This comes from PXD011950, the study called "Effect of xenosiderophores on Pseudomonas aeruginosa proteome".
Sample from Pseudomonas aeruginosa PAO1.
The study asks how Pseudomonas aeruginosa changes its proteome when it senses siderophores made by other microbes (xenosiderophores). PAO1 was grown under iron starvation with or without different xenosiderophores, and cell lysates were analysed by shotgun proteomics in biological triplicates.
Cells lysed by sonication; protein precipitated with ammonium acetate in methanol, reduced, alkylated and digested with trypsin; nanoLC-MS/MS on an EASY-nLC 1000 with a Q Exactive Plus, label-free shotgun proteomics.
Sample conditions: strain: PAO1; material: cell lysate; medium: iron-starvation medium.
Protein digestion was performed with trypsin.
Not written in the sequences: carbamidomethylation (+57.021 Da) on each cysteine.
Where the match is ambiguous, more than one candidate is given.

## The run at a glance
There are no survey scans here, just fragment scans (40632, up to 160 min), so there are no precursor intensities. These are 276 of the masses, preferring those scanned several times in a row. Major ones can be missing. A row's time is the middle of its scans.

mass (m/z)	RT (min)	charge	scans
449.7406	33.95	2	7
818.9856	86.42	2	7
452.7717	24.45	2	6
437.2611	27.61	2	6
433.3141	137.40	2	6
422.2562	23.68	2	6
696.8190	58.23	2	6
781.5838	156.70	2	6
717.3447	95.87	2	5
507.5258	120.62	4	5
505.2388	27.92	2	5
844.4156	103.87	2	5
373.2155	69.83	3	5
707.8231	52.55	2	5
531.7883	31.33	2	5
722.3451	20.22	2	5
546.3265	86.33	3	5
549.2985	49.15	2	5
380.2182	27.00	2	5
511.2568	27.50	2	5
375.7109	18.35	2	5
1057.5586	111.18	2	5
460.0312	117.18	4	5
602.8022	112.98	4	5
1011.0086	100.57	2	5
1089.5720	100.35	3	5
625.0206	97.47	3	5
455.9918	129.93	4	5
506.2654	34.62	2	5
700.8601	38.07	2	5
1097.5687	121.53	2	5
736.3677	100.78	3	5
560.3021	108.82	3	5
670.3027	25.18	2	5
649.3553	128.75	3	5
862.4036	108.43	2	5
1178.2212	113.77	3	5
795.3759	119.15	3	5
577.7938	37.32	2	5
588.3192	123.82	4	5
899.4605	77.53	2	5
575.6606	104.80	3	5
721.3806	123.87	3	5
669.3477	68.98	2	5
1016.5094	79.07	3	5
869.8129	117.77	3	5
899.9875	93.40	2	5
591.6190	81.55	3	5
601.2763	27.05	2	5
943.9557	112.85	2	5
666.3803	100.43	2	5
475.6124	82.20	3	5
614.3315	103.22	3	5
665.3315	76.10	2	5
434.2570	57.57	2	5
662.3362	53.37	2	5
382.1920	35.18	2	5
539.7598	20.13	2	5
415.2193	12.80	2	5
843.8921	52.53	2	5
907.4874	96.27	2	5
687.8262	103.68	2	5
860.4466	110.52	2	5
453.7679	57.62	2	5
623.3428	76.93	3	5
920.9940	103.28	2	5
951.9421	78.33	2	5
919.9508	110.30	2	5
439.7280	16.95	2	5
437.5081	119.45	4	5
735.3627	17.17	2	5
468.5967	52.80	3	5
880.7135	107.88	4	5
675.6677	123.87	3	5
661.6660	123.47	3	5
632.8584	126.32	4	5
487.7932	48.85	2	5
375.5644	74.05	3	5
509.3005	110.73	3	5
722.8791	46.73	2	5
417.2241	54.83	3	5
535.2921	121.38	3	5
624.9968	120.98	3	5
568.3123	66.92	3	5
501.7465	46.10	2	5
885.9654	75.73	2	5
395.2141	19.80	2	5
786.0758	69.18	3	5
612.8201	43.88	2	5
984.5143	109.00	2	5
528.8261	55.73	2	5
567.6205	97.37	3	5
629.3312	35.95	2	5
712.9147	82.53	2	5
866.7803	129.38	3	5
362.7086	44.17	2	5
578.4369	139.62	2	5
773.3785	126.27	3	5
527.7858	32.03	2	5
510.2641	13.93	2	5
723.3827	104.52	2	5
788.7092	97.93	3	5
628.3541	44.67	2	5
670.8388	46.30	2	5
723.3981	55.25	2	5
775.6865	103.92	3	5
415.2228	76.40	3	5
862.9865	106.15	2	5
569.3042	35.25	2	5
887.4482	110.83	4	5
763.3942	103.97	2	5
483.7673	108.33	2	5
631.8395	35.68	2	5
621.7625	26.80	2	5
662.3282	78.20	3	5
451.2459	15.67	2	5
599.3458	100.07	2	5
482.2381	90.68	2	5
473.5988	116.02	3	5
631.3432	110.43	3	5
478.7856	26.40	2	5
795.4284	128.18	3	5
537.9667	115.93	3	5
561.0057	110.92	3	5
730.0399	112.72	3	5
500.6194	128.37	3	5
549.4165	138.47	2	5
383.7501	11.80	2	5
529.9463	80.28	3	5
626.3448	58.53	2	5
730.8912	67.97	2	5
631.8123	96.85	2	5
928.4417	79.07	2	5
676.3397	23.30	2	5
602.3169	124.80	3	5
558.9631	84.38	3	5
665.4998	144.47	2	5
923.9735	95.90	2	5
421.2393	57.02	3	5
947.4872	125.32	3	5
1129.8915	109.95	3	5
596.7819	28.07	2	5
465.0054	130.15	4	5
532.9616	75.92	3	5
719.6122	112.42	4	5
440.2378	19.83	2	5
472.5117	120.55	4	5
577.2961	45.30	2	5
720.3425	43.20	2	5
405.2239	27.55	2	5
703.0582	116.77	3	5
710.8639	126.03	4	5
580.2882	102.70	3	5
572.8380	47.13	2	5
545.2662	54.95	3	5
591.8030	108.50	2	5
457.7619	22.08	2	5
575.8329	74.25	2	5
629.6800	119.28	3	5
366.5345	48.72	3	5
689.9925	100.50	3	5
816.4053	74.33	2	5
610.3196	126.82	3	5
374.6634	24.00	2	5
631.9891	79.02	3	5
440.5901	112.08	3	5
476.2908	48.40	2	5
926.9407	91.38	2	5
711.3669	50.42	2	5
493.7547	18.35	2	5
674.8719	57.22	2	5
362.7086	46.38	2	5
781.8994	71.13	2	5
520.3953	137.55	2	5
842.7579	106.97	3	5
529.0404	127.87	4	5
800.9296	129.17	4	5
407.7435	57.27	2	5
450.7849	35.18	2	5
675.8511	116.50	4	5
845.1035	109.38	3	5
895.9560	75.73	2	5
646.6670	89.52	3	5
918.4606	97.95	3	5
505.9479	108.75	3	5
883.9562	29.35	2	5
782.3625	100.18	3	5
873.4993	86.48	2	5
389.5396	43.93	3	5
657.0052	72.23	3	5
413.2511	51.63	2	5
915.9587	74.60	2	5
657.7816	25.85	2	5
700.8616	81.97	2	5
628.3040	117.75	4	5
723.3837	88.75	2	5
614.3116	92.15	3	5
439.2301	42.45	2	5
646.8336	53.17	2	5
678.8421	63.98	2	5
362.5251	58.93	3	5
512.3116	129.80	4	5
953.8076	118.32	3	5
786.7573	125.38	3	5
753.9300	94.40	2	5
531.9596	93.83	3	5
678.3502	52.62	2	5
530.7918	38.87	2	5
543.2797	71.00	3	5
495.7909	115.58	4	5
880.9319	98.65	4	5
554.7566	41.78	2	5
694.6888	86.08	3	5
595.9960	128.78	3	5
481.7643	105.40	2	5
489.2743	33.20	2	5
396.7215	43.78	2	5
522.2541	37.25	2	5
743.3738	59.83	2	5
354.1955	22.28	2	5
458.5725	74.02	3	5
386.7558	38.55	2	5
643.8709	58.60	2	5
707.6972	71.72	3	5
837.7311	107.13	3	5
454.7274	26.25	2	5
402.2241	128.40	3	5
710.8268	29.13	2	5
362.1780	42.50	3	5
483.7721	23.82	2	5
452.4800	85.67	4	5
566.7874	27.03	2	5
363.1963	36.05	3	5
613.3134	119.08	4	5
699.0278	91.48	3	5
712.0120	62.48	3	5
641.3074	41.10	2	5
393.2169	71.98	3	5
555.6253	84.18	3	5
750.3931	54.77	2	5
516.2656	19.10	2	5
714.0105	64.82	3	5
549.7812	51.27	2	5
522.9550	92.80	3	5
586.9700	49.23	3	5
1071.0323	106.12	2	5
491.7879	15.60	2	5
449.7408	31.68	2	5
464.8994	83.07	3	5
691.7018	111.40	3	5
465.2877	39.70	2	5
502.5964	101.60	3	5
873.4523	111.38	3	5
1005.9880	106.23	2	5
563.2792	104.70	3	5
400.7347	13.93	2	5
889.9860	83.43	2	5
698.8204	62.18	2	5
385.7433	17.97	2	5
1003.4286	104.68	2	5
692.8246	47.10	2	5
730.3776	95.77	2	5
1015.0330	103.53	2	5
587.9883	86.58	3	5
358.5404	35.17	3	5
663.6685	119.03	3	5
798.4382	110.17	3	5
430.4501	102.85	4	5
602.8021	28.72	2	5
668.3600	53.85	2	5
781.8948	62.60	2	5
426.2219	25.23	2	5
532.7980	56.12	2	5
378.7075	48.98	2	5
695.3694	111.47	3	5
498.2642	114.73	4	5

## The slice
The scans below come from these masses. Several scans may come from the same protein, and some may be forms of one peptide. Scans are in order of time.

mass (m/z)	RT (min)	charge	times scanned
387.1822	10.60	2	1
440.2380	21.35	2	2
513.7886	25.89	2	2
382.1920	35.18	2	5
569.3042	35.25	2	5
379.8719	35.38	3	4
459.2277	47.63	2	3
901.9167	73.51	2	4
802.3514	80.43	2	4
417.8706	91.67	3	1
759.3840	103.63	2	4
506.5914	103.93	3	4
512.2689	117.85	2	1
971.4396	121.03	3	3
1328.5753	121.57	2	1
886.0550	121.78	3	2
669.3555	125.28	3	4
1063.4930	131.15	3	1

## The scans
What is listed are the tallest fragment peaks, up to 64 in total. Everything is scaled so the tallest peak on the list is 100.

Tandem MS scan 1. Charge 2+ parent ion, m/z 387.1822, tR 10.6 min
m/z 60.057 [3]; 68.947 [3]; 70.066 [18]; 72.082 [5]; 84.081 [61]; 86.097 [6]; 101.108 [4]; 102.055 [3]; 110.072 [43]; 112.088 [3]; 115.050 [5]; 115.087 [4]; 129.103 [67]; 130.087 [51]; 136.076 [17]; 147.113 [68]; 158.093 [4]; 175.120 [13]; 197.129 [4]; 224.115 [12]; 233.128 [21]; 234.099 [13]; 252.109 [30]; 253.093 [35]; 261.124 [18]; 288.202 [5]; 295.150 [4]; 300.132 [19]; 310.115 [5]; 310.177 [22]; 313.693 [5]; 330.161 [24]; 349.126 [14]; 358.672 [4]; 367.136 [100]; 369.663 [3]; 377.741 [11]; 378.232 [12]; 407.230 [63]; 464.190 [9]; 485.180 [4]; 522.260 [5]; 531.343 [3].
What each peak is: 70.066 -> Imm-P, 84.081 -> Imm-K-NH3, 101.108 -> Imm-K, 110.072 -> Imm-H, 115.050 -> b2, 129.103 -> y1-H2O, 130.087 -> y1-NH3, 136.076 -> Imm-Y, 147.113 -> y1, 224.115 -> a3, 233.128 -> PY-CO internal, 234.099 -> b3-H2O, 252.109 -> b3, 253.093 -> HD internal, 261.124 -> PY internal, 310.115 -> GHD internal, 310.177 -> y2, 330.161 -> y5++, 349.126 -> b4-H2O, 358.672 -> y6++, 367.136 -> b4, 407.230 -> y3, 464.190 -> b5, 522.260 -> y4
Leading candidate: GGHDPYK 99%
From: Pyruvate dehydrogenase E1 component (aceE, Q59637)

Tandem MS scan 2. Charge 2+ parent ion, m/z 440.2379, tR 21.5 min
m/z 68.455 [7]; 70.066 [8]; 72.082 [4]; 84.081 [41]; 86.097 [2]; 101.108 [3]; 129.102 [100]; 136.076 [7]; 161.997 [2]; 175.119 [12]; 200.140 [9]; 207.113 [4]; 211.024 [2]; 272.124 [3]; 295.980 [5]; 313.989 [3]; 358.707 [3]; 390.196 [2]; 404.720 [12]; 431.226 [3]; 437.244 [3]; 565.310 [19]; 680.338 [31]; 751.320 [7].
What each peak is: 72.082 -> Imm-V, 84.081 -> Imm-K-NH3, 101.108 -> Imm-K, 136.076 -> Imm-Y, 175.119 -> y1, 200.140 -> b2, 404.720 -> y7++, 565.310 -> y5, 680.338 -> y6
Leading candidate: AKDGAYVR 99%
From: Pyruvate dehydrogenase E1 component (aceE, Q59637)

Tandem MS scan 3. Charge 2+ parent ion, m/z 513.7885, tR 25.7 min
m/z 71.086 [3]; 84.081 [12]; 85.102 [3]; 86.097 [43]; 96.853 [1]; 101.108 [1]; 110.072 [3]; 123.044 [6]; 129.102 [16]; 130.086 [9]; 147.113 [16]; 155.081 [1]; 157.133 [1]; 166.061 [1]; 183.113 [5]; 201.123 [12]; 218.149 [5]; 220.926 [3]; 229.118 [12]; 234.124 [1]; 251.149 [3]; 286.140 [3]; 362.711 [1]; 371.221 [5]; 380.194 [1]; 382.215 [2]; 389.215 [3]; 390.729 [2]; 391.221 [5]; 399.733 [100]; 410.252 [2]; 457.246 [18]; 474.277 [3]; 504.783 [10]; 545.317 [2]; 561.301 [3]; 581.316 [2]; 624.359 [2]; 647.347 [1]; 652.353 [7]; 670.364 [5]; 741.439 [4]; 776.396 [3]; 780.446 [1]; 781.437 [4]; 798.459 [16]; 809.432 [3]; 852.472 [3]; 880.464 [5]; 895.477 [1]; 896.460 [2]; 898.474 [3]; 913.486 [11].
What each peak is: 84.081 -> Imm-K-NH3, 86.097 -> Imm-L/I, 101.108 -> Imm-K, 129.102 -> y1-H2O, 130.086 -> y1-NH3, 147.113 -> y1, 155.081 -> GP internal, 201.123 -> a2, 218.149 -> y2, 229.118 -> b2, 286.140 -> b3, 362.711 -> y7-NH3++, 371.221 -> y7++, 389.215 -> y4, 391.221 -> y8-NH3++, 399.733 -> y8++, 410.252 -> GPVR internal, 457.246 -> y9++, 504.783 -> precursor-H2O++, 545.317 -> y5, 741.439 -> y7, 781.437 -> y8-NH3, 798.459 -> y8, 809.432 -> b8, 852.472 -> a9, 880.464 -> b9, 895.477 -> y9-H2O, 896.460 -> y9-NH3, 913.486 -> y9
Leading candidate: LDGPVRGNAK 99%
From: Pyruvate dehydrogenase E1 component (aceE, Q59637)

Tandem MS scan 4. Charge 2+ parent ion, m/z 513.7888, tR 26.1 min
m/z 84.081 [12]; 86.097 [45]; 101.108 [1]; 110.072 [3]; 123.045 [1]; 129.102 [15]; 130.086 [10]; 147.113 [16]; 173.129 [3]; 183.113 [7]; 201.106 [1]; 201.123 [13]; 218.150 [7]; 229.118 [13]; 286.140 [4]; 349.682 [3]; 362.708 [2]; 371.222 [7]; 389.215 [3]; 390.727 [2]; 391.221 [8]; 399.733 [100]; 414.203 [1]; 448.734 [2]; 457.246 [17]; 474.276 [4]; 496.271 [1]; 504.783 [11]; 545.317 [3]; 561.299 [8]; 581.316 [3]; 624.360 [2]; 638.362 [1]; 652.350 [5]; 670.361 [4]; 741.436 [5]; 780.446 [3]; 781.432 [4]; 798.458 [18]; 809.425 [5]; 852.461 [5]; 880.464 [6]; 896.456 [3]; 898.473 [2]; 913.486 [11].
The same precursor as scan 3 and at about the same time. Shared peaks include scan 3's y4, y5, y7, y7++, y8, y8++, y9 and y9++.
What each peak is: 84.081 -> Imm-K-NH3, 86.097 -> Imm-L/I, 101.108 -> Imm-K, 129.102 -> y1-H2O, 130.086 -> y1-NH3, 147.113 -> y1, 201.123 -> a2, 218.150 -> y2, 229.118 -> b2, 286.140 -> b3, 362.708 -> y7-NH3++, 371.222 -> y7++, 389.215 -> y4, 391.221 -> y8-NH3++, 399.733 -> y8++, 448.734 -> y9-NH3++, 457.246 -> y9++, 504.783 -> precursor-H2O++, 545.317 -> y5, 638.362 -> b6, 741.436 -> y7, 781.432 -> y8-NH3, 798.458 -> y8, 809.425 -> b8, 880.464 -> b9, 896.456 -> y9-NH3, 913.486 -> y9
Leading candidate: LDGPVRGNAK 99%
From: Pyruvate dehydrogenase E1 component (aceE, Q59637)

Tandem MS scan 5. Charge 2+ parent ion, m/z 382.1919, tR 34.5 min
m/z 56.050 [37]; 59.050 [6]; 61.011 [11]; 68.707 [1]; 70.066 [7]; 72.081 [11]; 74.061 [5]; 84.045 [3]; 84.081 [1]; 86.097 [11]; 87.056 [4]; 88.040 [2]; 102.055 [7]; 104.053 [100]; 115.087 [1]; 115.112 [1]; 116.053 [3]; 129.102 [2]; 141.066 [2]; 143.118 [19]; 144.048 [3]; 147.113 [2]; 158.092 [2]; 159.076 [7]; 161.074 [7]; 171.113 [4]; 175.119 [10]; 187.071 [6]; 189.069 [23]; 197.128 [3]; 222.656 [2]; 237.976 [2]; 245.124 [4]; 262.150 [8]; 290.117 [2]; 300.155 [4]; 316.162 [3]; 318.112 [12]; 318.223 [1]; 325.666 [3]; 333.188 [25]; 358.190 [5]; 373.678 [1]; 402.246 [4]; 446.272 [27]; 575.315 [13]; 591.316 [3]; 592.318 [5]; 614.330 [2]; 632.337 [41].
What each peak is: 84.045 -> Imm-E-H2O, 86.097 -> Imm-L/I, 102.055 -> Imm-E, 104.053 -> Imm-M, 141.066 -> AS-H2O internal, 158.092 -> y1-NH3, 159.076 -> AS internal, 161.074 -> a2, 175.119 -> y1, 187.071 -> GE internal, 189.069 -> b2, 245.124 -> y2-NH3, 262.150 -> y2, 290.117 -> a3, 300.155 -> GEL internal, 316.162 -> y3-NH3, 318.112 -> b3, 333.188 -> y3, 373.678 -> precursor-NH3++, 446.272 -> y4, 575.315 -> y5, 614.330 -> y6-H2O, 632.337 -> y6
Leading candidate: MGELASR 99%
From: Pyruvate dehydrogenase E1 component (aceE, Q59637)

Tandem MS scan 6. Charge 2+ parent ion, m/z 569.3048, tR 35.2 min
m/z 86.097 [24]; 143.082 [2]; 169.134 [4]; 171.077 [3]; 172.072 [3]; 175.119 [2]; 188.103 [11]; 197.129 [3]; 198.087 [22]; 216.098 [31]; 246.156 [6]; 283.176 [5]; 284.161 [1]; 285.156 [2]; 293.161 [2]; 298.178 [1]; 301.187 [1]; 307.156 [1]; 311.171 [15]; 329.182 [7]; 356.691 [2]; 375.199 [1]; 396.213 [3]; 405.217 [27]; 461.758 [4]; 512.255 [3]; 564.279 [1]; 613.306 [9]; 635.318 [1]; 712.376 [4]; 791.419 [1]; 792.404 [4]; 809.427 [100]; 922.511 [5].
What each peak is: 86.097 -> Imm-L/I, 169.134 -> PV-CO internal, 175.119 -> y1, 188.103 -> a2, 197.129 -> PV internal, 198.087 -> b2-H2O, 216.098 -> b2, 246.156 -> y2, 298.178 -> PVT internal, 301.187 -> a3, 307.156 -> y5++, 311.171 -> b3-H2O, 329.182 -> b3, 356.691 -> y6++, 375.199 -> y3, 396.213 -> y7-H2O++, 405.217 -> y7++, 461.758 -> y8++, 512.255 -> y4, 564.279 -> PVTHE internal, 613.306 -> y5, 635.318 -> PVTHEA internal, 712.376 -> y6, 791.419 -> y7-H2O, 792.404 -> y7-NH3, 809.427 -> y7, 922.511 -> y8
Leading candidate: NTIPVTHEAR 99%
From: Pyruvate dehydrogenase E1 component (aceE, Q59637)

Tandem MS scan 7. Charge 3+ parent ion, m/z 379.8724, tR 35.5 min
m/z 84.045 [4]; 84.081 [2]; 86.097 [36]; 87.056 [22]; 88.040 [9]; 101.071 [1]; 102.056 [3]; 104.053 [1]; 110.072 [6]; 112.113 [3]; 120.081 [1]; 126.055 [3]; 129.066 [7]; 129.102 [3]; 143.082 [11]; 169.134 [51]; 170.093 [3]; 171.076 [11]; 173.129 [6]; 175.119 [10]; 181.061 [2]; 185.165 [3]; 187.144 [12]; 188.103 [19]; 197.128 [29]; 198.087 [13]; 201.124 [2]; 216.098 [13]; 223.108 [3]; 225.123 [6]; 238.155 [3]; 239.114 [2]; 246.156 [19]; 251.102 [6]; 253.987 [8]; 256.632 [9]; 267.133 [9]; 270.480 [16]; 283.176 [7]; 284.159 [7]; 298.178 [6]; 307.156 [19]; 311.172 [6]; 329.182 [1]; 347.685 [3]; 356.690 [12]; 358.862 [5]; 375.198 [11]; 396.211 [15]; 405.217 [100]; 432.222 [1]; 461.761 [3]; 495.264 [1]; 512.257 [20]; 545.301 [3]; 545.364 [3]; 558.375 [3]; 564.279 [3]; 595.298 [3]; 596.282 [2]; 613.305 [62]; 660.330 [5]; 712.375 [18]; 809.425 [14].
Same neutral mass as scan 6, at another charge and at about the same time. Shared peaks include scan 6's y4, y5, y5++, y6, y6++, y7, y7++ and y8++.
What each peak is: 84.045 -> Imm-E-H2O, 86.097 -> Imm-L/I, 87.056 -> a1, 102.056 -> Imm-E, 110.072 -> Imm-H, 169.134 -> PV-CO internal, 173.129 -> VT-CO internal, 175.119 -> y1, 188.103 -> y3++, 197.128 -> PV internal, 198.087 -> b2-H2O, 201.124 -> VT internal, 216.098 -> b2, 239.114 -> TH internal, 246.156 -> y2, 256.632 -> y4++, 270.480 -> y7+++, 298.178 -> PVT internal, 307.156 -> y5++, 311.172 -> b3-H2O, 329.182 -> b3, 347.685 -> y6-H2O++, 356.690 -> y6++, 375.198 -> y3, 396.211 -> y7-H2O++, 405.217 -> y7++, 461.761 -> y8++, 512.257 -> y4, 564.279 -> PVTHE internal, 595.298 -> y5-H2O, 596.282 -> y5-NH3, 613.305 -> y5, 712.375 -> y6, 809.425 -> y7
Leading candidate: NTIPVTHEAR 99%
From: Pyruvate dehydrogenase E1 component (aceE, Q59637)

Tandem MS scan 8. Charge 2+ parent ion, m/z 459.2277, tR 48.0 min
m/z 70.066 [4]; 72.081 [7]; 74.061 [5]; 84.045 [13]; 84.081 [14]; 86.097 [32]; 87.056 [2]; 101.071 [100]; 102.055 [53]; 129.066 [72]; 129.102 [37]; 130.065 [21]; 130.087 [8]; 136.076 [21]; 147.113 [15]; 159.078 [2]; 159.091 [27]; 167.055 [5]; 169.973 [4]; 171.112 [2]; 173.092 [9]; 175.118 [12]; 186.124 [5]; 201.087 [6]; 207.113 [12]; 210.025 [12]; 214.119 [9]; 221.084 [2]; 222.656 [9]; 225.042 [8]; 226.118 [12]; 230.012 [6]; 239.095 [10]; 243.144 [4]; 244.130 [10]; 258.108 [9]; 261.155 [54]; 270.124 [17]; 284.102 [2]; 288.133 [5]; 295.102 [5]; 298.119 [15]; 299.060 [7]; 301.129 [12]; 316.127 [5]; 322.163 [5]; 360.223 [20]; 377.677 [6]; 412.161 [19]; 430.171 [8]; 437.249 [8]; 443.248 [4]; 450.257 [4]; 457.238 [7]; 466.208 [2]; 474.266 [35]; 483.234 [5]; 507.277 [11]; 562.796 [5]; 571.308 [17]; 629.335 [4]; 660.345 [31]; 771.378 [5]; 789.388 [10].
What each peak is: 72.081 -> Imm-V, 84.045 -> Imm-E-H2O, 84.081 -> Imm-K-NH3, 87.056 -> Imm-N, 101.071 -> a2, 102.055 -> Imm-E, 129.066 -> b2, 129.102 -> y1-H2O, 130.087 -> y1-NH3, 147.113 -> y1, 159.091 -> Imm-W, 173.092 -> AE-CO internal, 186.124 -> NV-CO internal, 201.087 -> AE internal, 214.119 -> NV internal, 243.144 -> y2-H2O, 244.130 -> y2-NH3, 258.108 -> b3, 261.155 -> y2, 288.133 -> EW-CO internal, 298.119 -> EW-H2O internal, 301.129 -> WN internal, 316.127 -> EW internal, 322.163 -> y5-NH3++, 360.223 -> y3, 412.161 -> EWN-H2O internal, 430.171 -> EWN internal, 457.238 -> y4-NH3, 474.266 -> y4, 660.345 -> y5, 771.378 -> y6-H2O, 789.388 -> y6
Leading candidate: GAEWNVNK 99%
From: Pyruvate dehydrogenase E1 component (aceE, Q59637)

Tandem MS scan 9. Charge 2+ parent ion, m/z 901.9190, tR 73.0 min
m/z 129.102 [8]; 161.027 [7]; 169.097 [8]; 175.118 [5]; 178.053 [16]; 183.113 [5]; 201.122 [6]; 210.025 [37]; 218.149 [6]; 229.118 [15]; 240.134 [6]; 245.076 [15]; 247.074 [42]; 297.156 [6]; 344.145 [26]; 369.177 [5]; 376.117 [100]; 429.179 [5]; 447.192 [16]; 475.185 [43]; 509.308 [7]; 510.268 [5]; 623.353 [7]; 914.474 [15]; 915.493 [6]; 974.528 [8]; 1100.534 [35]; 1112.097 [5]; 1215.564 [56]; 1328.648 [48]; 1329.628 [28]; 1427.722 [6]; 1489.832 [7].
What each peak is: 129.102 -> y1-H2O, 201.122 -> y2-NH3, 218.149 -> y2, 229.118 -> EV internal, 245.076 -> DE internal, 247.074 -> b2, 344.145 -> DEV internal, 376.117 -> b3, 447.192 -> a4, 475.185 -> b4, 509.308 -> y4, 623.353 -> y5, 914.474 -> y7, 1100.534 -> y9, 1215.564 -> y10, 1328.648 -> y11, 1427.722 -> y12
Leading candidate: MDEVIDGEYQNYKAK 99%
From: Pyruvate dehydrogenase E1 component (aceE, Q59637)

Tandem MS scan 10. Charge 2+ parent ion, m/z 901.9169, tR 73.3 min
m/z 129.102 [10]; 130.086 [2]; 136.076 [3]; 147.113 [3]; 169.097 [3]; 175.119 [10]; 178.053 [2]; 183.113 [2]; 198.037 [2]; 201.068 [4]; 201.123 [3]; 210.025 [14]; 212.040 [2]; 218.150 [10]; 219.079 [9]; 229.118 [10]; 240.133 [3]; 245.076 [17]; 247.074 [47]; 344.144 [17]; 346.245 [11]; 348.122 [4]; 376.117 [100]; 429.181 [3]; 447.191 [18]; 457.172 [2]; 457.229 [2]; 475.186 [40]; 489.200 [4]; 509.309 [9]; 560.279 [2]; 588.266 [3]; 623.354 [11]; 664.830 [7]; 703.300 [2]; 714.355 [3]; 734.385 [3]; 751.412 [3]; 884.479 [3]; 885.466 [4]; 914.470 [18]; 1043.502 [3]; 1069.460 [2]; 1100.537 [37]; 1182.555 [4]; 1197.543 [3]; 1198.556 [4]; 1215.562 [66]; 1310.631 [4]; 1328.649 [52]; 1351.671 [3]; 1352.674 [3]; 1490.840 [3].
The same precursor as scan 9 and at about the same time. The peaks in common include scan 9's b4, y2, y4, y5, y7, y9, y10 and y11.
What each peak is: 129.102 -> y1-H2O, 130.086 -> y1-NH3, 136.076 -> Imm-Y, 147.113 -> y1, 201.123 -> y2-NH3, 218.150 -> y2, 219.079 -> a2, 229.118 -> EV internal, 245.076 -> DE internal, 247.074 -> b2, 344.144 -> DEV internal, 346.245 -> y3, 348.122 -> a3, 376.117 -> b3, 447.191 -> a4, 457.172 -> b4-H2O, 457.229 -> DEVI internal, 475.186 -> b4, 509.309 -> y4, 588.266 -> b5, 623.354 -> y5, 664.830 -> y11++, 703.300 -> b6, 714.355 -> y12++, 734.385 -> y6-NH3, 751.412 -> y6, 914.470 -> y7, 1043.502 -> y8, 1100.537 -> y9, 1197.543 -> y10-H2O, 1198.556 -> y10-H2O iso1, 1215.562 -> y10, 1310.631 -> y11-H2O, 1328.649 -> y11
Leading candidate: MDEVIDGEYQNYKAK 99%
From: Pyruvate dehydrogenase E1 component (aceE, Q59637)

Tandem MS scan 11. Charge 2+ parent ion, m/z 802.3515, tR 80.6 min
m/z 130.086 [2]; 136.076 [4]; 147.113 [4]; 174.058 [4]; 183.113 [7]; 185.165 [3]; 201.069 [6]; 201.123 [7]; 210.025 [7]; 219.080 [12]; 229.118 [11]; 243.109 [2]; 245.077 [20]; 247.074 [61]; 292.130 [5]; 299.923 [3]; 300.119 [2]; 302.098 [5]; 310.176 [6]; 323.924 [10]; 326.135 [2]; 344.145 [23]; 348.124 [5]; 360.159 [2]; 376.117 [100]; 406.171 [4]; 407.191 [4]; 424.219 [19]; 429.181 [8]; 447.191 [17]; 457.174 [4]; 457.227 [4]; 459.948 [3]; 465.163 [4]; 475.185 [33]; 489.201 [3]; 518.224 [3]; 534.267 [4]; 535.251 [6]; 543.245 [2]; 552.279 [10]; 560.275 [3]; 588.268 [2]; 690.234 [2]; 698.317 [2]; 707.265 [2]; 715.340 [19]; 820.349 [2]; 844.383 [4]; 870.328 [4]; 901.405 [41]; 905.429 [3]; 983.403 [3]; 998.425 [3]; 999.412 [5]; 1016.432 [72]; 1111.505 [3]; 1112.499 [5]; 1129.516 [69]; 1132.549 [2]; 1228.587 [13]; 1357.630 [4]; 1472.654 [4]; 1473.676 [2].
Compared with scan 10, the neutral mass is about 199.13 Da lighter. Shared peaks include that scan's b2, b3, b4, b5 and y1. Shifted by that mass: that scan's y4 to 310.176 (y2 here), y5 to 424.219 (y3 here), y6 to 552.279 (y4 here), y7 to 715.340 (y5 here), y8 to 844.383 (y6 here).
What each peak is: 130.086 -> y1-NH3, 136.076 -> Imm-Y, 147.113 -> y1, 201.123 -> EV-CO internal, 219.080 -> a2, 229.118 -> EV internal, 243.109 -> QN internal, 245.077 -> DE internal, 247.074 -> b2, 292.130 -> YQ internal, 302.098 -> DGE internal, 310.176 -> y2, 326.135 -> DEV-H2O internal, 344.145 -> DEV internal, 348.124 -> a3, 376.117 -> b3, 406.171 -> YQN internal, 407.191 -> y3-NH3, 424.219 -> y3, 447.191 -> a4, 457.174 -> b4-H2O, 457.227 -> DEVI internal, 465.163 -> DGEY internal, 475.185 -> b4, 534.267 -> y4-H2O, 535.251 -> y4-NH3, 552.279 -> y4, 560.275 -> a5, 588.268 -> b5, 698.317 -> y5-NH3, 715.340 -> y5, 844.383 -> y6, 901.405 -> y7, 998.425 -> y8-H2O, 999.412 -> y8-NH3, 1016.432 -> y8, 1111.505 -> y9-H2O, 1112.499 -> y9-NH3, 1129.516 -> y9, 1228.587 -> y10, 1357.630 -> y11, 1472.654 -> y12
Leading candidate: MDEVIDGEYQNYK 99%
From: Pyruvate dehydrogenase E1 component (aceE, Q59637)

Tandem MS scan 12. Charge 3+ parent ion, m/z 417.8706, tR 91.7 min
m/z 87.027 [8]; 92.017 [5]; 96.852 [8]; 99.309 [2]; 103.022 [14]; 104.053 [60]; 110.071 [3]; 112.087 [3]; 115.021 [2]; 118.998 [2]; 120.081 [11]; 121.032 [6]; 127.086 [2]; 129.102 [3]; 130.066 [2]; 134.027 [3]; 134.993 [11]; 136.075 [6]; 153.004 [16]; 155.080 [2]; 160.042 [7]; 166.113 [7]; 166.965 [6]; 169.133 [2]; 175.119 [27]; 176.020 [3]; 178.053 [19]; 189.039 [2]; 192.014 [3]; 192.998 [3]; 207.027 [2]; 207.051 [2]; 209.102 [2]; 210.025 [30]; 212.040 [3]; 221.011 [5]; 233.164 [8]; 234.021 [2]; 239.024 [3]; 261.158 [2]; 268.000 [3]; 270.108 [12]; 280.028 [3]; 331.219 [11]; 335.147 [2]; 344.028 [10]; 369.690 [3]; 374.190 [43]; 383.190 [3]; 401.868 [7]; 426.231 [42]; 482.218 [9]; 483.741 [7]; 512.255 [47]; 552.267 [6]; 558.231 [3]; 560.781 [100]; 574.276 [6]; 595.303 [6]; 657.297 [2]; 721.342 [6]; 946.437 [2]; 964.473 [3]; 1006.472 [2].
What each peak is: 104.053 -> Imm-M, 112.087 -> Imm-R-NH3, 120.081 -> Imm-F, 127.086 -> PG-CO internal, 155.080 -> PG internal, 166.113 -> y2++, 175.119 -> y1, 233.164 -> LF-CO internal, 261.158 -> LF internal, 270.108 -> PGD internal, 331.219 -> y2, 369.690 -> y5++, 374.190 -> y9+++, 383.190 -> PGDL internal, 426.231 -> y6++, 483.741 -> y7++, 512.255 -> y8++, 552.267 -> y9-NH3++, 560.781 -> y9++, 574.276 -> y4-NH3, 721.342 -> y5-NH3, 1006.472 -> y8-NH3
Leading candidate: MPGDLFMERR 99%
From: Pyruvate dehydrogenase E1 component (aceE, Q59637)

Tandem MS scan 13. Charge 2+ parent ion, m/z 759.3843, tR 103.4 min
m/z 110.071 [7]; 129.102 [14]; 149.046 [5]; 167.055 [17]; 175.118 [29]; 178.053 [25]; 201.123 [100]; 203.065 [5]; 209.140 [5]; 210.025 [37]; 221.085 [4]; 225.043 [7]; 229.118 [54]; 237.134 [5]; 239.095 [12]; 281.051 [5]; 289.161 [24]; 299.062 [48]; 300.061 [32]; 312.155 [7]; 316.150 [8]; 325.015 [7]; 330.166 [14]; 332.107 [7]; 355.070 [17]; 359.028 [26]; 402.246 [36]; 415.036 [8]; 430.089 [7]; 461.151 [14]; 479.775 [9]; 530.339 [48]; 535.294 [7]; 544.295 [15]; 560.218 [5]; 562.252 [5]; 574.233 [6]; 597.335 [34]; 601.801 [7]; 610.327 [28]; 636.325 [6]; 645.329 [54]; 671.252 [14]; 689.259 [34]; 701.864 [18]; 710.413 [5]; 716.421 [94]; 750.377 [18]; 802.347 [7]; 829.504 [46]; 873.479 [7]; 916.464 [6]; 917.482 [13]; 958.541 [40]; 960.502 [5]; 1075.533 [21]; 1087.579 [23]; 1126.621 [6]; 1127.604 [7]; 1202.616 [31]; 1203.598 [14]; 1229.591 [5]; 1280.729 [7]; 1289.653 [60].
What each peak is: 175.118 -> y1, 201.123 -> a2, 203.065 -> SD internal, 229.118 -> b2, 289.161 -> y2, 316.150 -> b3, 332.107 -> SDE internal, 402.246 -> y3, 461.151 -> SDEE internal, 479.775 -> y7++, 530.339 -> y4, 535.294 -> y8-H2O++, 544.295 -> y8++, 560.218 -> b5, 601.801 -> y9++, 636.325 -> y10-H2O++, 645.329 -> y10++, 671.252 -> b6-H2O, 689.259 -> b6, 701.864 -> y11++, 716.421 -> y5, 750.377 -> precursor-H2O++, 802.347 -> b7, 829.504 -> y6, 958.541 -> y7, 1087.579 -> y8, 1202.616 -> y9, 1229.591 -> b10, 1289.653 -> y10
Leading candidate: DLSDEEIWKLNR 99%
From: Pyruvate dehydrogenase E1 component (aceE, Q59637)

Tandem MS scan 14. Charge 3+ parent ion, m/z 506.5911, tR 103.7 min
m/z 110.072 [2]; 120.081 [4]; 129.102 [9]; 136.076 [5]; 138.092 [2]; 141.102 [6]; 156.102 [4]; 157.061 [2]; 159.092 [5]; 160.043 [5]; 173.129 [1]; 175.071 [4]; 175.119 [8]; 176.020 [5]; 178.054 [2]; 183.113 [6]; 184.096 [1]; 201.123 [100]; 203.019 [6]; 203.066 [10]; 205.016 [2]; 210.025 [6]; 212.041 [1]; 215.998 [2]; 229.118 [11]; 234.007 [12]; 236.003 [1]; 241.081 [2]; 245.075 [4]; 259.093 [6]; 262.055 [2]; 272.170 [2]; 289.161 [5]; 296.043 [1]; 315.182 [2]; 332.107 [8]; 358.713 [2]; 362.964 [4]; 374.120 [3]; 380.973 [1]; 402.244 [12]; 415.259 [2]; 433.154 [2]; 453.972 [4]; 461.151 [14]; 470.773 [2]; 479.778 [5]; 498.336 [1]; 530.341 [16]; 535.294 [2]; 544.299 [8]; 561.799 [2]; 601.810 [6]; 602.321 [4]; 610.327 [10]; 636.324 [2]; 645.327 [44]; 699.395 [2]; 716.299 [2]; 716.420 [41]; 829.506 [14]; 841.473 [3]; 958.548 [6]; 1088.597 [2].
Same neutral mass as scan 13, at another charge and at about the same time. Shared peaks include that scan's y4, y5, y6, y7, y7++, y8++, y9++ and y10++.
What each peak is: 159.092 -> Imm-W, 175.071 -> SD-CO internal, 175.119 -> y1, 201.123 -> a2, 203.066 -> SD internal, 229.118 -> b2, 241.081 -> EE-H2O internal, 245.075 -> DE internal, 259.093 -> EE internal, 289.161 -> y2, 315.182 -> WK internal, 332.107 -> SDE internal, 358.713 -> y5++, 374.120 -> DEE internal, 402.244 -> y3, 415.259 -> y6++, 461.151 -> SDEE internal, 470.773 -> y7-H2O++, 479.778 -> y7++, 530.341 -> y4, 535.294 -> y8-H2O++, 544.299 -> y8++, 601.810 -> y9++, 636.324 -> y10-H2O++, 645.327 -> y10++, 699.395 -> y5-NH3, 716.420 -> y5, 829.506 -> y6, 958.548 -> y7
Leading candidate: DLSDEEIWKLNR 99%
From: Pyruvate dehydrogenase E1 component (aceE, Q59637)

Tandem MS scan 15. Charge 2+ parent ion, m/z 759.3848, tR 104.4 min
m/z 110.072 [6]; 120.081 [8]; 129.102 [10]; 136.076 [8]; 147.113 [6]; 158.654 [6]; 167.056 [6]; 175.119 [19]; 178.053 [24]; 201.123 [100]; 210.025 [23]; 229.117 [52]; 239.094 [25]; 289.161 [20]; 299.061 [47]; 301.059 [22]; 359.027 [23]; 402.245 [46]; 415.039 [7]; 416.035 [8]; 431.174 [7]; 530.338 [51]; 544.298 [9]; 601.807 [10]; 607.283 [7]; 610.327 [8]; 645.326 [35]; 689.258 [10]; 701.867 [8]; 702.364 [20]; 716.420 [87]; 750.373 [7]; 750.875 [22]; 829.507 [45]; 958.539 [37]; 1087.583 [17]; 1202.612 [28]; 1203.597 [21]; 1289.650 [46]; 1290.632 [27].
Same precursor as scan 13. Shared peaks include scan 13's y7, y8, y8++, y9, y9++, y10, y10++ and y11++.
What each peak is: 175.119 -> y1, 201.123 -> a2, 229.117 -> b2, 289.161 -> y2, 402.245 -> y3, 431.174 -> b4, 530.338 -> y4, 544.298 -> y8++, 601.807 -> y9++, 645.326 -> y10++, 689.258 -> b6, 701.867 -> y11++, 716.420 -> y5, 750.373 -> precursor-H2O++, 750.875 -> precursor-NH3++, 829.507 -> y6, 958.539 -> y7, 1087.583 -> y8, 1202.612 -> y9, 1289.650 -> y10
Leading candidate: DLSDEEIWKLNR 99%
From: Pyruvate dehydrogenase E1 component (aceE, Q59637)

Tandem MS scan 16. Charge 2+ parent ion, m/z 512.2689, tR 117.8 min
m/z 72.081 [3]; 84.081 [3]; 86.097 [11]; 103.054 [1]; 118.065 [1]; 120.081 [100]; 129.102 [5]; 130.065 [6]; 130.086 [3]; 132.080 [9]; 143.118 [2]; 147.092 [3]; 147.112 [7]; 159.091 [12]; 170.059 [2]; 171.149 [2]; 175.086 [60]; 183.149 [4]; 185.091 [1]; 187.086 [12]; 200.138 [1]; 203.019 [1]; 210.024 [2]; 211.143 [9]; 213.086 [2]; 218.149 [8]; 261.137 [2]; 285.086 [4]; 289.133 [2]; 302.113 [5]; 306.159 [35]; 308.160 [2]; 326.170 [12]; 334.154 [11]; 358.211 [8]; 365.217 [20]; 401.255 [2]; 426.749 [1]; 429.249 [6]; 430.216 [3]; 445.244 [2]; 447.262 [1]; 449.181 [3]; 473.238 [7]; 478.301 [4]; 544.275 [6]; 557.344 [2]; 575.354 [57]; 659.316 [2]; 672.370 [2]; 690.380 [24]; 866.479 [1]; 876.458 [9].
What each peak is: 84.081 -> Imm-K-NH3, 86.097 -> Imm-L/I, 120.081 -> Imm-F, 129.102 -> y1-H2O, 130.086 -> y1-NH3, 147.112 -> y1, 159.091 -> Imm-W, 183.149 -> PL-CO internal, 185.091 -> DP-CO internal, 200.138 -> y2-H2O, 211.143 -> PL internal, 213.086 -> DP internal, 218.149 -> y2, 302.113 -> WD internal, 306.159 -> a2, 326.170 -> DPL internal, 334.154 -> b2, 358.211 -> PLF internal, 365.217 -> y3, 429.249 -> PLFA internal, 430.216 -> y7-NH3++, 449.181 -> b3, 473.238 -> DPLF internal, 478.301 -> y4, 575.354 -> y5, 659.316 -> b5, 672.370 -> y6-H2O, 690.380 -> y6, 876.458 -> y7
Leading candidate: FWDPLFAK 99%
From: Pyruvate dehydrogenase E1 component (aceE, Q59637)

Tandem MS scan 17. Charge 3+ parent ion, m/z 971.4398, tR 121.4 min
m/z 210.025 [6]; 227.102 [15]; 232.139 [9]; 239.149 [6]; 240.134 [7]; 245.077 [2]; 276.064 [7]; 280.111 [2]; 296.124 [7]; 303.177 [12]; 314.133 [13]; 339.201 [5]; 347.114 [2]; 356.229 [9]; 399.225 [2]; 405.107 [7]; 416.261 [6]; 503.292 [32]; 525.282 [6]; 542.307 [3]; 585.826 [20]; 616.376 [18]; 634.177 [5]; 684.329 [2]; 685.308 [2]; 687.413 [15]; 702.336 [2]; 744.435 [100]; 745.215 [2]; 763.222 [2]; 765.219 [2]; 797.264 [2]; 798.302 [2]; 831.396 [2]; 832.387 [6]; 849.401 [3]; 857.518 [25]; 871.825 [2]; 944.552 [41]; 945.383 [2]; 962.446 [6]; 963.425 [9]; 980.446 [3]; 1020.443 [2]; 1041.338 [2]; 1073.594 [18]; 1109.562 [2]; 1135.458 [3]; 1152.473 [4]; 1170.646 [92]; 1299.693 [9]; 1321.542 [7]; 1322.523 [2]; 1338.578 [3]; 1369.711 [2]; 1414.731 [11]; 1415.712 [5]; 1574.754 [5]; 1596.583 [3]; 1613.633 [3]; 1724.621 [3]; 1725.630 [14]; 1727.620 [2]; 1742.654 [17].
What each peak is: 227.102 -> EP internal, 232.139 -> y2, 239.149 -> b2-H2O, 240.134 -> b2-NH3, 245.077 -> DE internal, 276.064 -> CD internal, 296.124 -> PES-H2O internal, 303.177 -> y3, 314.133 -> PES internal, 339.201 -> b3-NH3, 347.114 -> WC internal, 356.229 -> b3, 405.107 -> ECD internal, 416.261 -> y4, 503.292 -> y5, 525.282 -> b4-NH3, 542.307 -> b4, 585.826 -> y12++, 616.376 -> y6, 684.329 -> b5-H2O, 685.308 -> b5-NH3, 687.413 -> y7, 702.336 -> b5, 744.435 -> y8, 798.302 -> b13-H2O++, 831.396 -> b6-H2O, 832.387 -> b6-NH3, 849.401 -> b6, 857.518 -> y9, 871.825 -> b14++, 944.552 -> y10, 963.425 -> b7-NH3, 980.446 -> b7, 1020.443 -> b8-NH3, 1073.594 -> y11, 1135.458 -> b9-NH3, 1170.646 -> y12, 1299.693 -> y13, 1321.542 -> b11-NH3, 1574.754 -> y15, 1596.583 -> b13-NH3, 1725.630 -> b14-NH3, 1742.654 -> b14
Leading candidate: QKVWCFMGDGECDEPESLGAISLAGR 99%
From: Pyruvate dehydrogenase E1 component (aceE, Q59637)

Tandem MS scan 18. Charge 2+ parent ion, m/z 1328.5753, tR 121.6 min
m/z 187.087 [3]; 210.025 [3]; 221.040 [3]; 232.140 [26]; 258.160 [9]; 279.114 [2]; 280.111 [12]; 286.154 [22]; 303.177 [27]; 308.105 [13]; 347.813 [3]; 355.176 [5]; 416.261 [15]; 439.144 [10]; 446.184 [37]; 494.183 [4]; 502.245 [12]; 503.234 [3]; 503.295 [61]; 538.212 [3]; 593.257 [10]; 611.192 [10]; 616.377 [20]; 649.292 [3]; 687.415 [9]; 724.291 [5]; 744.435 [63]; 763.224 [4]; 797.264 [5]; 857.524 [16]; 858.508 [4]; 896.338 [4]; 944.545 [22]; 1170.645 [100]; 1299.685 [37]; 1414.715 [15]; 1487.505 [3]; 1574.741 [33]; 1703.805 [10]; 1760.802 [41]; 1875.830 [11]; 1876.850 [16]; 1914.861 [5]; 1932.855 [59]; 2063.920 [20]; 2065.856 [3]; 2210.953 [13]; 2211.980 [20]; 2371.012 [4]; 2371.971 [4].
Relative to scan 17, this peptide measures about 256.16 Da lighter. Recurring here: that scan's y6, y7, y8, y9, y10, y12, y13 and y15. Moved by the same mass: scan 17's b4 to 286.154 (b2 here), b5 to 446.184 (b3 here), b7 to 724.291 (b5 here).
What each peak is: 232.140 -> y2, 258.160 -> a2, 279.114 -> FM internal, 280.111 -> CF-CO internal, 286.154 -> b2, 303.177 -> y3, 308.105 -> CF internal, 416.261 -> y4, 439.144 -> CFM internal, 446.184 -> b3, 494.183 -> WCF internal, 503.295 -> y5, 593.257 -> b4, 616.377 -> y6, 687.415 -> y7, 724.291 -> b5, 744.435 -> y8, 857.524 -> y9, 896.338 -> b7, 944.545 -> y10, 1170.645 -> y12, 1299.685 -> y13, 1414.715 -> y14, 1574.741 -> y15, 1703.805 -> y16, 1760.802 -> y17, 1875.830 -> y18, 1914.861 -> y19-H2O, 1932.855 -> y19, 2063.920 -> y20, 2210.953 -> y21, 2371.012 -> y22
Leading candidate: VWCFMGDGECDEPESLGAISLAGR 99%
From: Pyruvate dehydrogenase E1 component (aceE, Q59637)

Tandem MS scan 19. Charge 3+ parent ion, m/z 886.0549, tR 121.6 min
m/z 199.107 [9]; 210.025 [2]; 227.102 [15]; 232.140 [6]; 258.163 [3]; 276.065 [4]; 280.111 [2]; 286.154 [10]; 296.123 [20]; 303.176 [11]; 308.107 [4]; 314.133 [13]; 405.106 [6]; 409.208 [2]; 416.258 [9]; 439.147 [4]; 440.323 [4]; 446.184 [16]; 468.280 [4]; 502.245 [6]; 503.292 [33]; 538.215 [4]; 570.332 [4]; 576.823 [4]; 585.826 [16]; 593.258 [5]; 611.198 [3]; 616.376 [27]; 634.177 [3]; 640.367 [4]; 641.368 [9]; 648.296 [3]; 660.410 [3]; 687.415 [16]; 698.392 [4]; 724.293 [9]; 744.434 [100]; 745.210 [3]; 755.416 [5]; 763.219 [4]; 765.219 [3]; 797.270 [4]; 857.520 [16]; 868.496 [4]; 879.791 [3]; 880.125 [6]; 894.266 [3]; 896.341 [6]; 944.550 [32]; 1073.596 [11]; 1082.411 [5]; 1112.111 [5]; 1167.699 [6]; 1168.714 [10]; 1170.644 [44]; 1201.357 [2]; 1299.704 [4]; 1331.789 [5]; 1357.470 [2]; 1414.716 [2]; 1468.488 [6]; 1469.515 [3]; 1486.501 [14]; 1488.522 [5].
The same neutral mass as scan 18, in a different charge state and at about the same time. Recurring here: that scan's y5, y6, y7, y8, y9, y10, y12 and y14.
What each peak is: 199.107 -> EP-CO internal, 227.102 -> EP internal, 232.140 -> y2, 258.163 -> a2, 276.065 -> CD internal, 280.111 -> CF-CO internal, 286.154 -> b2, 296.123 -> PES-H2O internal, 303.176 -> y3, 308.107 -> CF internal, 314.133 -> PES internal, 405.106 -> ECD internal, 416.258 -> y4, 439.147 -> CFM internal, 446.184 -> b3, 503.292 -> y5, 576.823 -> y12-H2O++, 585.826 -> y12++, 593.258 -> b4, 616.376 -> y6, 687.415 -> y7, 724.293 -> b5, 744.434 -> y8, 857.520 -> y9, 896.341 -> b7, 944.550 -> y10, 1073.596 -> y11, 1082.411 -> b9, 1170.644 -> y12, 1357.470 -> b11, 1414.716 -> y14, 1468.488 -> b12-H2O, 1486.501 -> b12
Leading candidate: VWCFMGDGECDEPESLGAISLAGR 99%
From: Pyruvate dehydrogenase E1 component (aceE, Q59637)

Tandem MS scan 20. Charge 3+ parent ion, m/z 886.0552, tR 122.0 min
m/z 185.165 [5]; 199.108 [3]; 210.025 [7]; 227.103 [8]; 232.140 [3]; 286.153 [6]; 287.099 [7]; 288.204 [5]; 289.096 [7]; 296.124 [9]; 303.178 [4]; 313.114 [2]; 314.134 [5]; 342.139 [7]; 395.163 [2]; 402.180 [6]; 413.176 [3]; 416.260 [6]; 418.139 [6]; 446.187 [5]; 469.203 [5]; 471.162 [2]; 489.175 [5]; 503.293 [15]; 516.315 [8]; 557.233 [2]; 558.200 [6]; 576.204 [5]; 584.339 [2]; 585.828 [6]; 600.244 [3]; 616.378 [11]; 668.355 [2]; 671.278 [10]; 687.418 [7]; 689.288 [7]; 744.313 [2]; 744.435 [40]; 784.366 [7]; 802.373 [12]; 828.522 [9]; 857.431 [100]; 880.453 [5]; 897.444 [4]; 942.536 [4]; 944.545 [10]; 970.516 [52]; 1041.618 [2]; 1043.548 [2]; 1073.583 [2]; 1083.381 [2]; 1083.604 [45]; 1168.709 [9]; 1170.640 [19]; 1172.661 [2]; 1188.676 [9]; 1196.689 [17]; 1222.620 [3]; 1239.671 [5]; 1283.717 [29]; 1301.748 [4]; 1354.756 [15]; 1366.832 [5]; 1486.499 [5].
Same precursor as scan 19 and at about the same time. The peaks in common include that scan's y5, y6, y7, y8, y10, y11, y12 and y12++.
What each peak is: 232.140 -> y2, 286.153 -> b2, 296.124 -> PES-H2O internal, 303.178 -> y3, 314.134 -> PES internal, 416.260 -> y4, 446.187 -> b3, 503.293 -> y5, 585.828 -> y12++, 616.378 -> y6, 687.418 -> y7, 744.435 -> y8, 944.545 -> y10, 1073.583 -> y11, 1170.640 -> y12, 1486.499 -> b12
Leading candidate: VWCFMGDGECDEPESLGAISLAGR 99%
From: Pyruvate dehydrogenase E1 component (aceE, Q59637)

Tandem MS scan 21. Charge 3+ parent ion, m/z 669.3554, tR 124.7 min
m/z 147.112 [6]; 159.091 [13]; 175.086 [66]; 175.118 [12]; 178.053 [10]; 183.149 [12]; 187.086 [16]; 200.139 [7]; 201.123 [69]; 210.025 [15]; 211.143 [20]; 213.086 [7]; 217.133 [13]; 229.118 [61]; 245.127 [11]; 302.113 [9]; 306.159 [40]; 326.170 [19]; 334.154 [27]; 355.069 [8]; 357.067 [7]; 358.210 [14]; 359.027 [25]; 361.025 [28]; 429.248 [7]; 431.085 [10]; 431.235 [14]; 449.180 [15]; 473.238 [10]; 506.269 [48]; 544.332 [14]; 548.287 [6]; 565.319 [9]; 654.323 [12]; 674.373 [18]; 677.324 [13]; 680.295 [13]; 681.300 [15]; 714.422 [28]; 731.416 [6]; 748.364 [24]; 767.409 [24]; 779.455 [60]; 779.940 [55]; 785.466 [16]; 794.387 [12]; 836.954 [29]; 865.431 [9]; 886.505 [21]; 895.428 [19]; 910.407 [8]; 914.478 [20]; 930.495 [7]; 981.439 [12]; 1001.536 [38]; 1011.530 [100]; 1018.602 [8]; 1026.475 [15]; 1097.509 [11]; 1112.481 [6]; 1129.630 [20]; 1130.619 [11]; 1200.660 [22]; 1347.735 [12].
Relative to scan 16, this peptide measures about 982.52 Da heavier. Recurring here: that scan's b2 and b3. Moved by the same mass: that scan's y1 to 1129.630 (y10 here), y2 to 1200.660 (y11 here), y3 to 1347.735 (y12 here).
What each peak is: 159.091 -> Imm-W, 175.118 -> y1, 306.159 -> a2, 326.170 -> DPL internal, 334.154 -> b2, 358.210 -> PLF internal, 429.248 -> PLFA internal, 431.235 -> y3, 449.180 -> b3, 473.238 -> DPLF internal, 565.319 -> y10++, 674.373 -> y12++, 714.422 -> y6, 785.466 -> y7, 836.954 -> y15++, 886.505 -> y8, 1001.536 -> y9, 1129.630 -> y10, 1200.660 -> y11, 1347.735 -> y12
Leading candidate: FWDPLFAKDTAGLLQQR 99%
From: Pyruvate dehydrogenase E1 component (aceE, Q59637)
Likely also present: LHEGDQVMAMFAENMGVK, 3+, precursor 669.64. Ions: 147.112 -> y1, 548.287 -> y5, 677.324 -> y6, 680.295 -> b6, 748.364 -> y7, 895.428 -> y8, 910.407 -> b8, 981.439 -> b9, 1026.475 -> y9, 1097.509 -> y10, 1112.481 -> b10

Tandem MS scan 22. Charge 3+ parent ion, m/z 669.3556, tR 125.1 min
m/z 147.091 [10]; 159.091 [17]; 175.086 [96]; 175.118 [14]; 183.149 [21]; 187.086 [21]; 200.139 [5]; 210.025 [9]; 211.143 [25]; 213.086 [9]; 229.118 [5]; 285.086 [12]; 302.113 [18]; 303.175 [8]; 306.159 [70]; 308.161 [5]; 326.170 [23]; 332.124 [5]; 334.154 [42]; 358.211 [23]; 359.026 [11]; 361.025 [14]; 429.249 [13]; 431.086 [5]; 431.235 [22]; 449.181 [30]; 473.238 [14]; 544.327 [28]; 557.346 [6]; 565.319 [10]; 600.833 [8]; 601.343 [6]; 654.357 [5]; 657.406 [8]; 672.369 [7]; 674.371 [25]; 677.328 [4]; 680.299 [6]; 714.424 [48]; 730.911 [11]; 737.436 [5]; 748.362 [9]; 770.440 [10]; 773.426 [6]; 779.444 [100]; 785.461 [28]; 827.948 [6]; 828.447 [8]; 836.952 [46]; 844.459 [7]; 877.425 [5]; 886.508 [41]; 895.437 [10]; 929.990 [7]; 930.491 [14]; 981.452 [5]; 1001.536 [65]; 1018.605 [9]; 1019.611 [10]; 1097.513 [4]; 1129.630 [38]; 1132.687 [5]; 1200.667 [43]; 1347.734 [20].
Same precursor as scan 21 and at about the same time. The peaks in common include that scan's y8, y9, y10, y10++, y11, y12, y12++ and y15++.
What each peak is: 159.091 -> Imm-W, 175.118 -> y1, 183.149 -> PL-CO internal, 200.139 -> AK internal, 211.143 -> PL internal, 213.086 -> DP internal, 302.113 -> WD internal, 303.175 -> y2, 306.159 -> a2, 326.170 -> DPL internal, 334.154 -> b2, 358.211 -> PLF internal, 429.249 -> PLFA internal, 431.235 -> y3, 449.181 -> b3, 473.238 -> DPLF internal, 557.346 -> PLFAK internal, 565.319 -> y10++, 600.833 -> y11++, 657.406 -> y5, 672.369 -> PLFAKD internal, 674.371 -> y12++, 714.424 -> y6, 730.911 -> y13++, 770.440 -> y14-H2O++, 779.444 -> y14++, 785.461 -> y7, 827.948 -> y15-H2O++, 828.447 -> y15-NH3++, 836.952 -> y15++, 877.425 -> b7, 886.508 -> y8, 929.990 -> y16++, 930.491 -> y16++ iso1, 1001.536 -> y9, 1129.630 -> y10, 1200.667 -> y11, 1347.734 -> y12
Leading candidate: FWDPLFAKDTAGLLQQR 99%
From: Pyruvate dehydrogenase E1 component (aceE, Q59637)

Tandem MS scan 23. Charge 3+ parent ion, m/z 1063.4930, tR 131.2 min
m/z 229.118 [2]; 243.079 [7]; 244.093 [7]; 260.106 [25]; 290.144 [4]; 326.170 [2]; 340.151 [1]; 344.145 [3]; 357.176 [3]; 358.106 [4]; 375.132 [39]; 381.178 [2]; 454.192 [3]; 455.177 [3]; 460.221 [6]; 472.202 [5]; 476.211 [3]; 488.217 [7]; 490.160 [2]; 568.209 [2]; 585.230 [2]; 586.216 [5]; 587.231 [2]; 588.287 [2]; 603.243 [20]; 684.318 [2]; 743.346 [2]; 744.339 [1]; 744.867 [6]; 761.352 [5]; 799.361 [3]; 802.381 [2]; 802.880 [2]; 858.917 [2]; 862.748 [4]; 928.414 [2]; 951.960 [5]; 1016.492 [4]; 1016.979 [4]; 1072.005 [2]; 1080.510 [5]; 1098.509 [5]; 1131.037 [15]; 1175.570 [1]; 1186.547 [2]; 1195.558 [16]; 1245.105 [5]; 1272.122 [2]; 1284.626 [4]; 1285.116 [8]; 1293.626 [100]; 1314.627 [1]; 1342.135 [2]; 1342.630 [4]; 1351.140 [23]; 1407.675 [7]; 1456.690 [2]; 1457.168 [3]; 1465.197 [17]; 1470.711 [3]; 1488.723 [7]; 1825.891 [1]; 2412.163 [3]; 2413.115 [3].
What each peak is: 229.118 -> DL internal, 243.079 -> b2-NH3, 244.093 -> QD internal, 260.106 -> b2, 290.144 -> y2, 326.170 -> LDP internal, 344.145 -> DLD internal, 357.176 -> QDL internal, 358.106 -> b3-NH3, 375.132 -> b3, 381.178 -> y6++, 460.221 -> a4, 472.202 -> QDLD internal, 476.211 -> y4, 488.217 -> b4, 585.230 -> b5-H2O, 586.216 -> b5-NH3, 588.287 -> y10++, 603.243 -> b5, 684.318 -> PVETQE internal, 743.346 -> y6-H2O, 744.339 -> y6-NH3, 744.867 -> y13++, 761.352 -> y6, 799.361 -> b7, 802.381 -> y14++, 802.880 -> y14++ iso1, 858.917 -> y15++, 928.414 -> b8, 951.960 -> y16++, 1016.492 -> y17++, 1072.005 -> y18-NH3++, 1080.510 -> y18++, 1131.037 -> y19++, 1175.570 -> y10, 1186.547 -> y20-H2O++, 1195.558 -> y20++, 1245.105 -> y21++, 1284.626 -> y22-H2O++, 1285.116 -> y22-NH3++, 1293.626 -> y22++, 1342.135 -> y23-H2O++, 1342.630 -> y23-NH3++, 1351.140 -> y23++, 1407.675 -> y24++, 1456.690 -> y25-NH3++, 1465.197 -> y25++, 1470.711 -> y13-H2O, 1488.723 -> y13
Leading candidate: MQDLDPVETQEWLDALESVLDREGEDR 99%
From: Pyruvate dehydrogenase E1 component (aceE, Q59637)

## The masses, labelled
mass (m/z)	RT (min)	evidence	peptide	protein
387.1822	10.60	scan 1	GGHDPYK	aceE
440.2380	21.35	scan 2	AKDGAYVR	aceE
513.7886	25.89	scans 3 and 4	LDGPVRGNAK	aceE
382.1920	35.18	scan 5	MGELASR	aceE
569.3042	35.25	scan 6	NTIPVTHEAR	aceE
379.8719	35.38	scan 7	NTIPVTHEAR	aceE
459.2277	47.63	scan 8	GAEWNVNK	aceE
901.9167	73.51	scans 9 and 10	MDEVIDGEYQNYKAK	aceE
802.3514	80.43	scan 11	MDEVIDGEYQNYK	aceE
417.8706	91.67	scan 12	MPGDLFMERR	aceE
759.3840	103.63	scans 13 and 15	DLSDEEIWKLNR	aceE
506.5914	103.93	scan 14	DLSDEEIWKLNR	aceE
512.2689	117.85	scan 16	FWDPLFAK	aceE
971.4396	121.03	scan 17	QKVWCFMGDGECDEPESLGAISLAGR	aceE
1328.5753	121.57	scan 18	VWCFMGDGECDEPESLGAISLAGR	aceE
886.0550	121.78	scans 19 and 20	VWCFMGDGECDEPESLGAISLAGR	aceE
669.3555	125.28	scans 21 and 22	FWDPLFAKDTAGLLQQR	aceE
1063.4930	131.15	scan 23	MQDLDPVETQEWLDALESVLDREGEDR	aceE

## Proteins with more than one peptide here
- Scans 1, 2, 3, 4, 5, 6, 7, 8, 9, 10, 11, 12, 13, 14, 15, 16, 17, 18, 19, 20, 21, 22 and 23: 15 peptides of Pyruvate dehydrogenase E1 component (aceE, Q59637). These scans cover residues 1-27, 35-41, 56-75, 217-242, 259-268, 279-286, 292-329 and 345-363 of its 882 residues.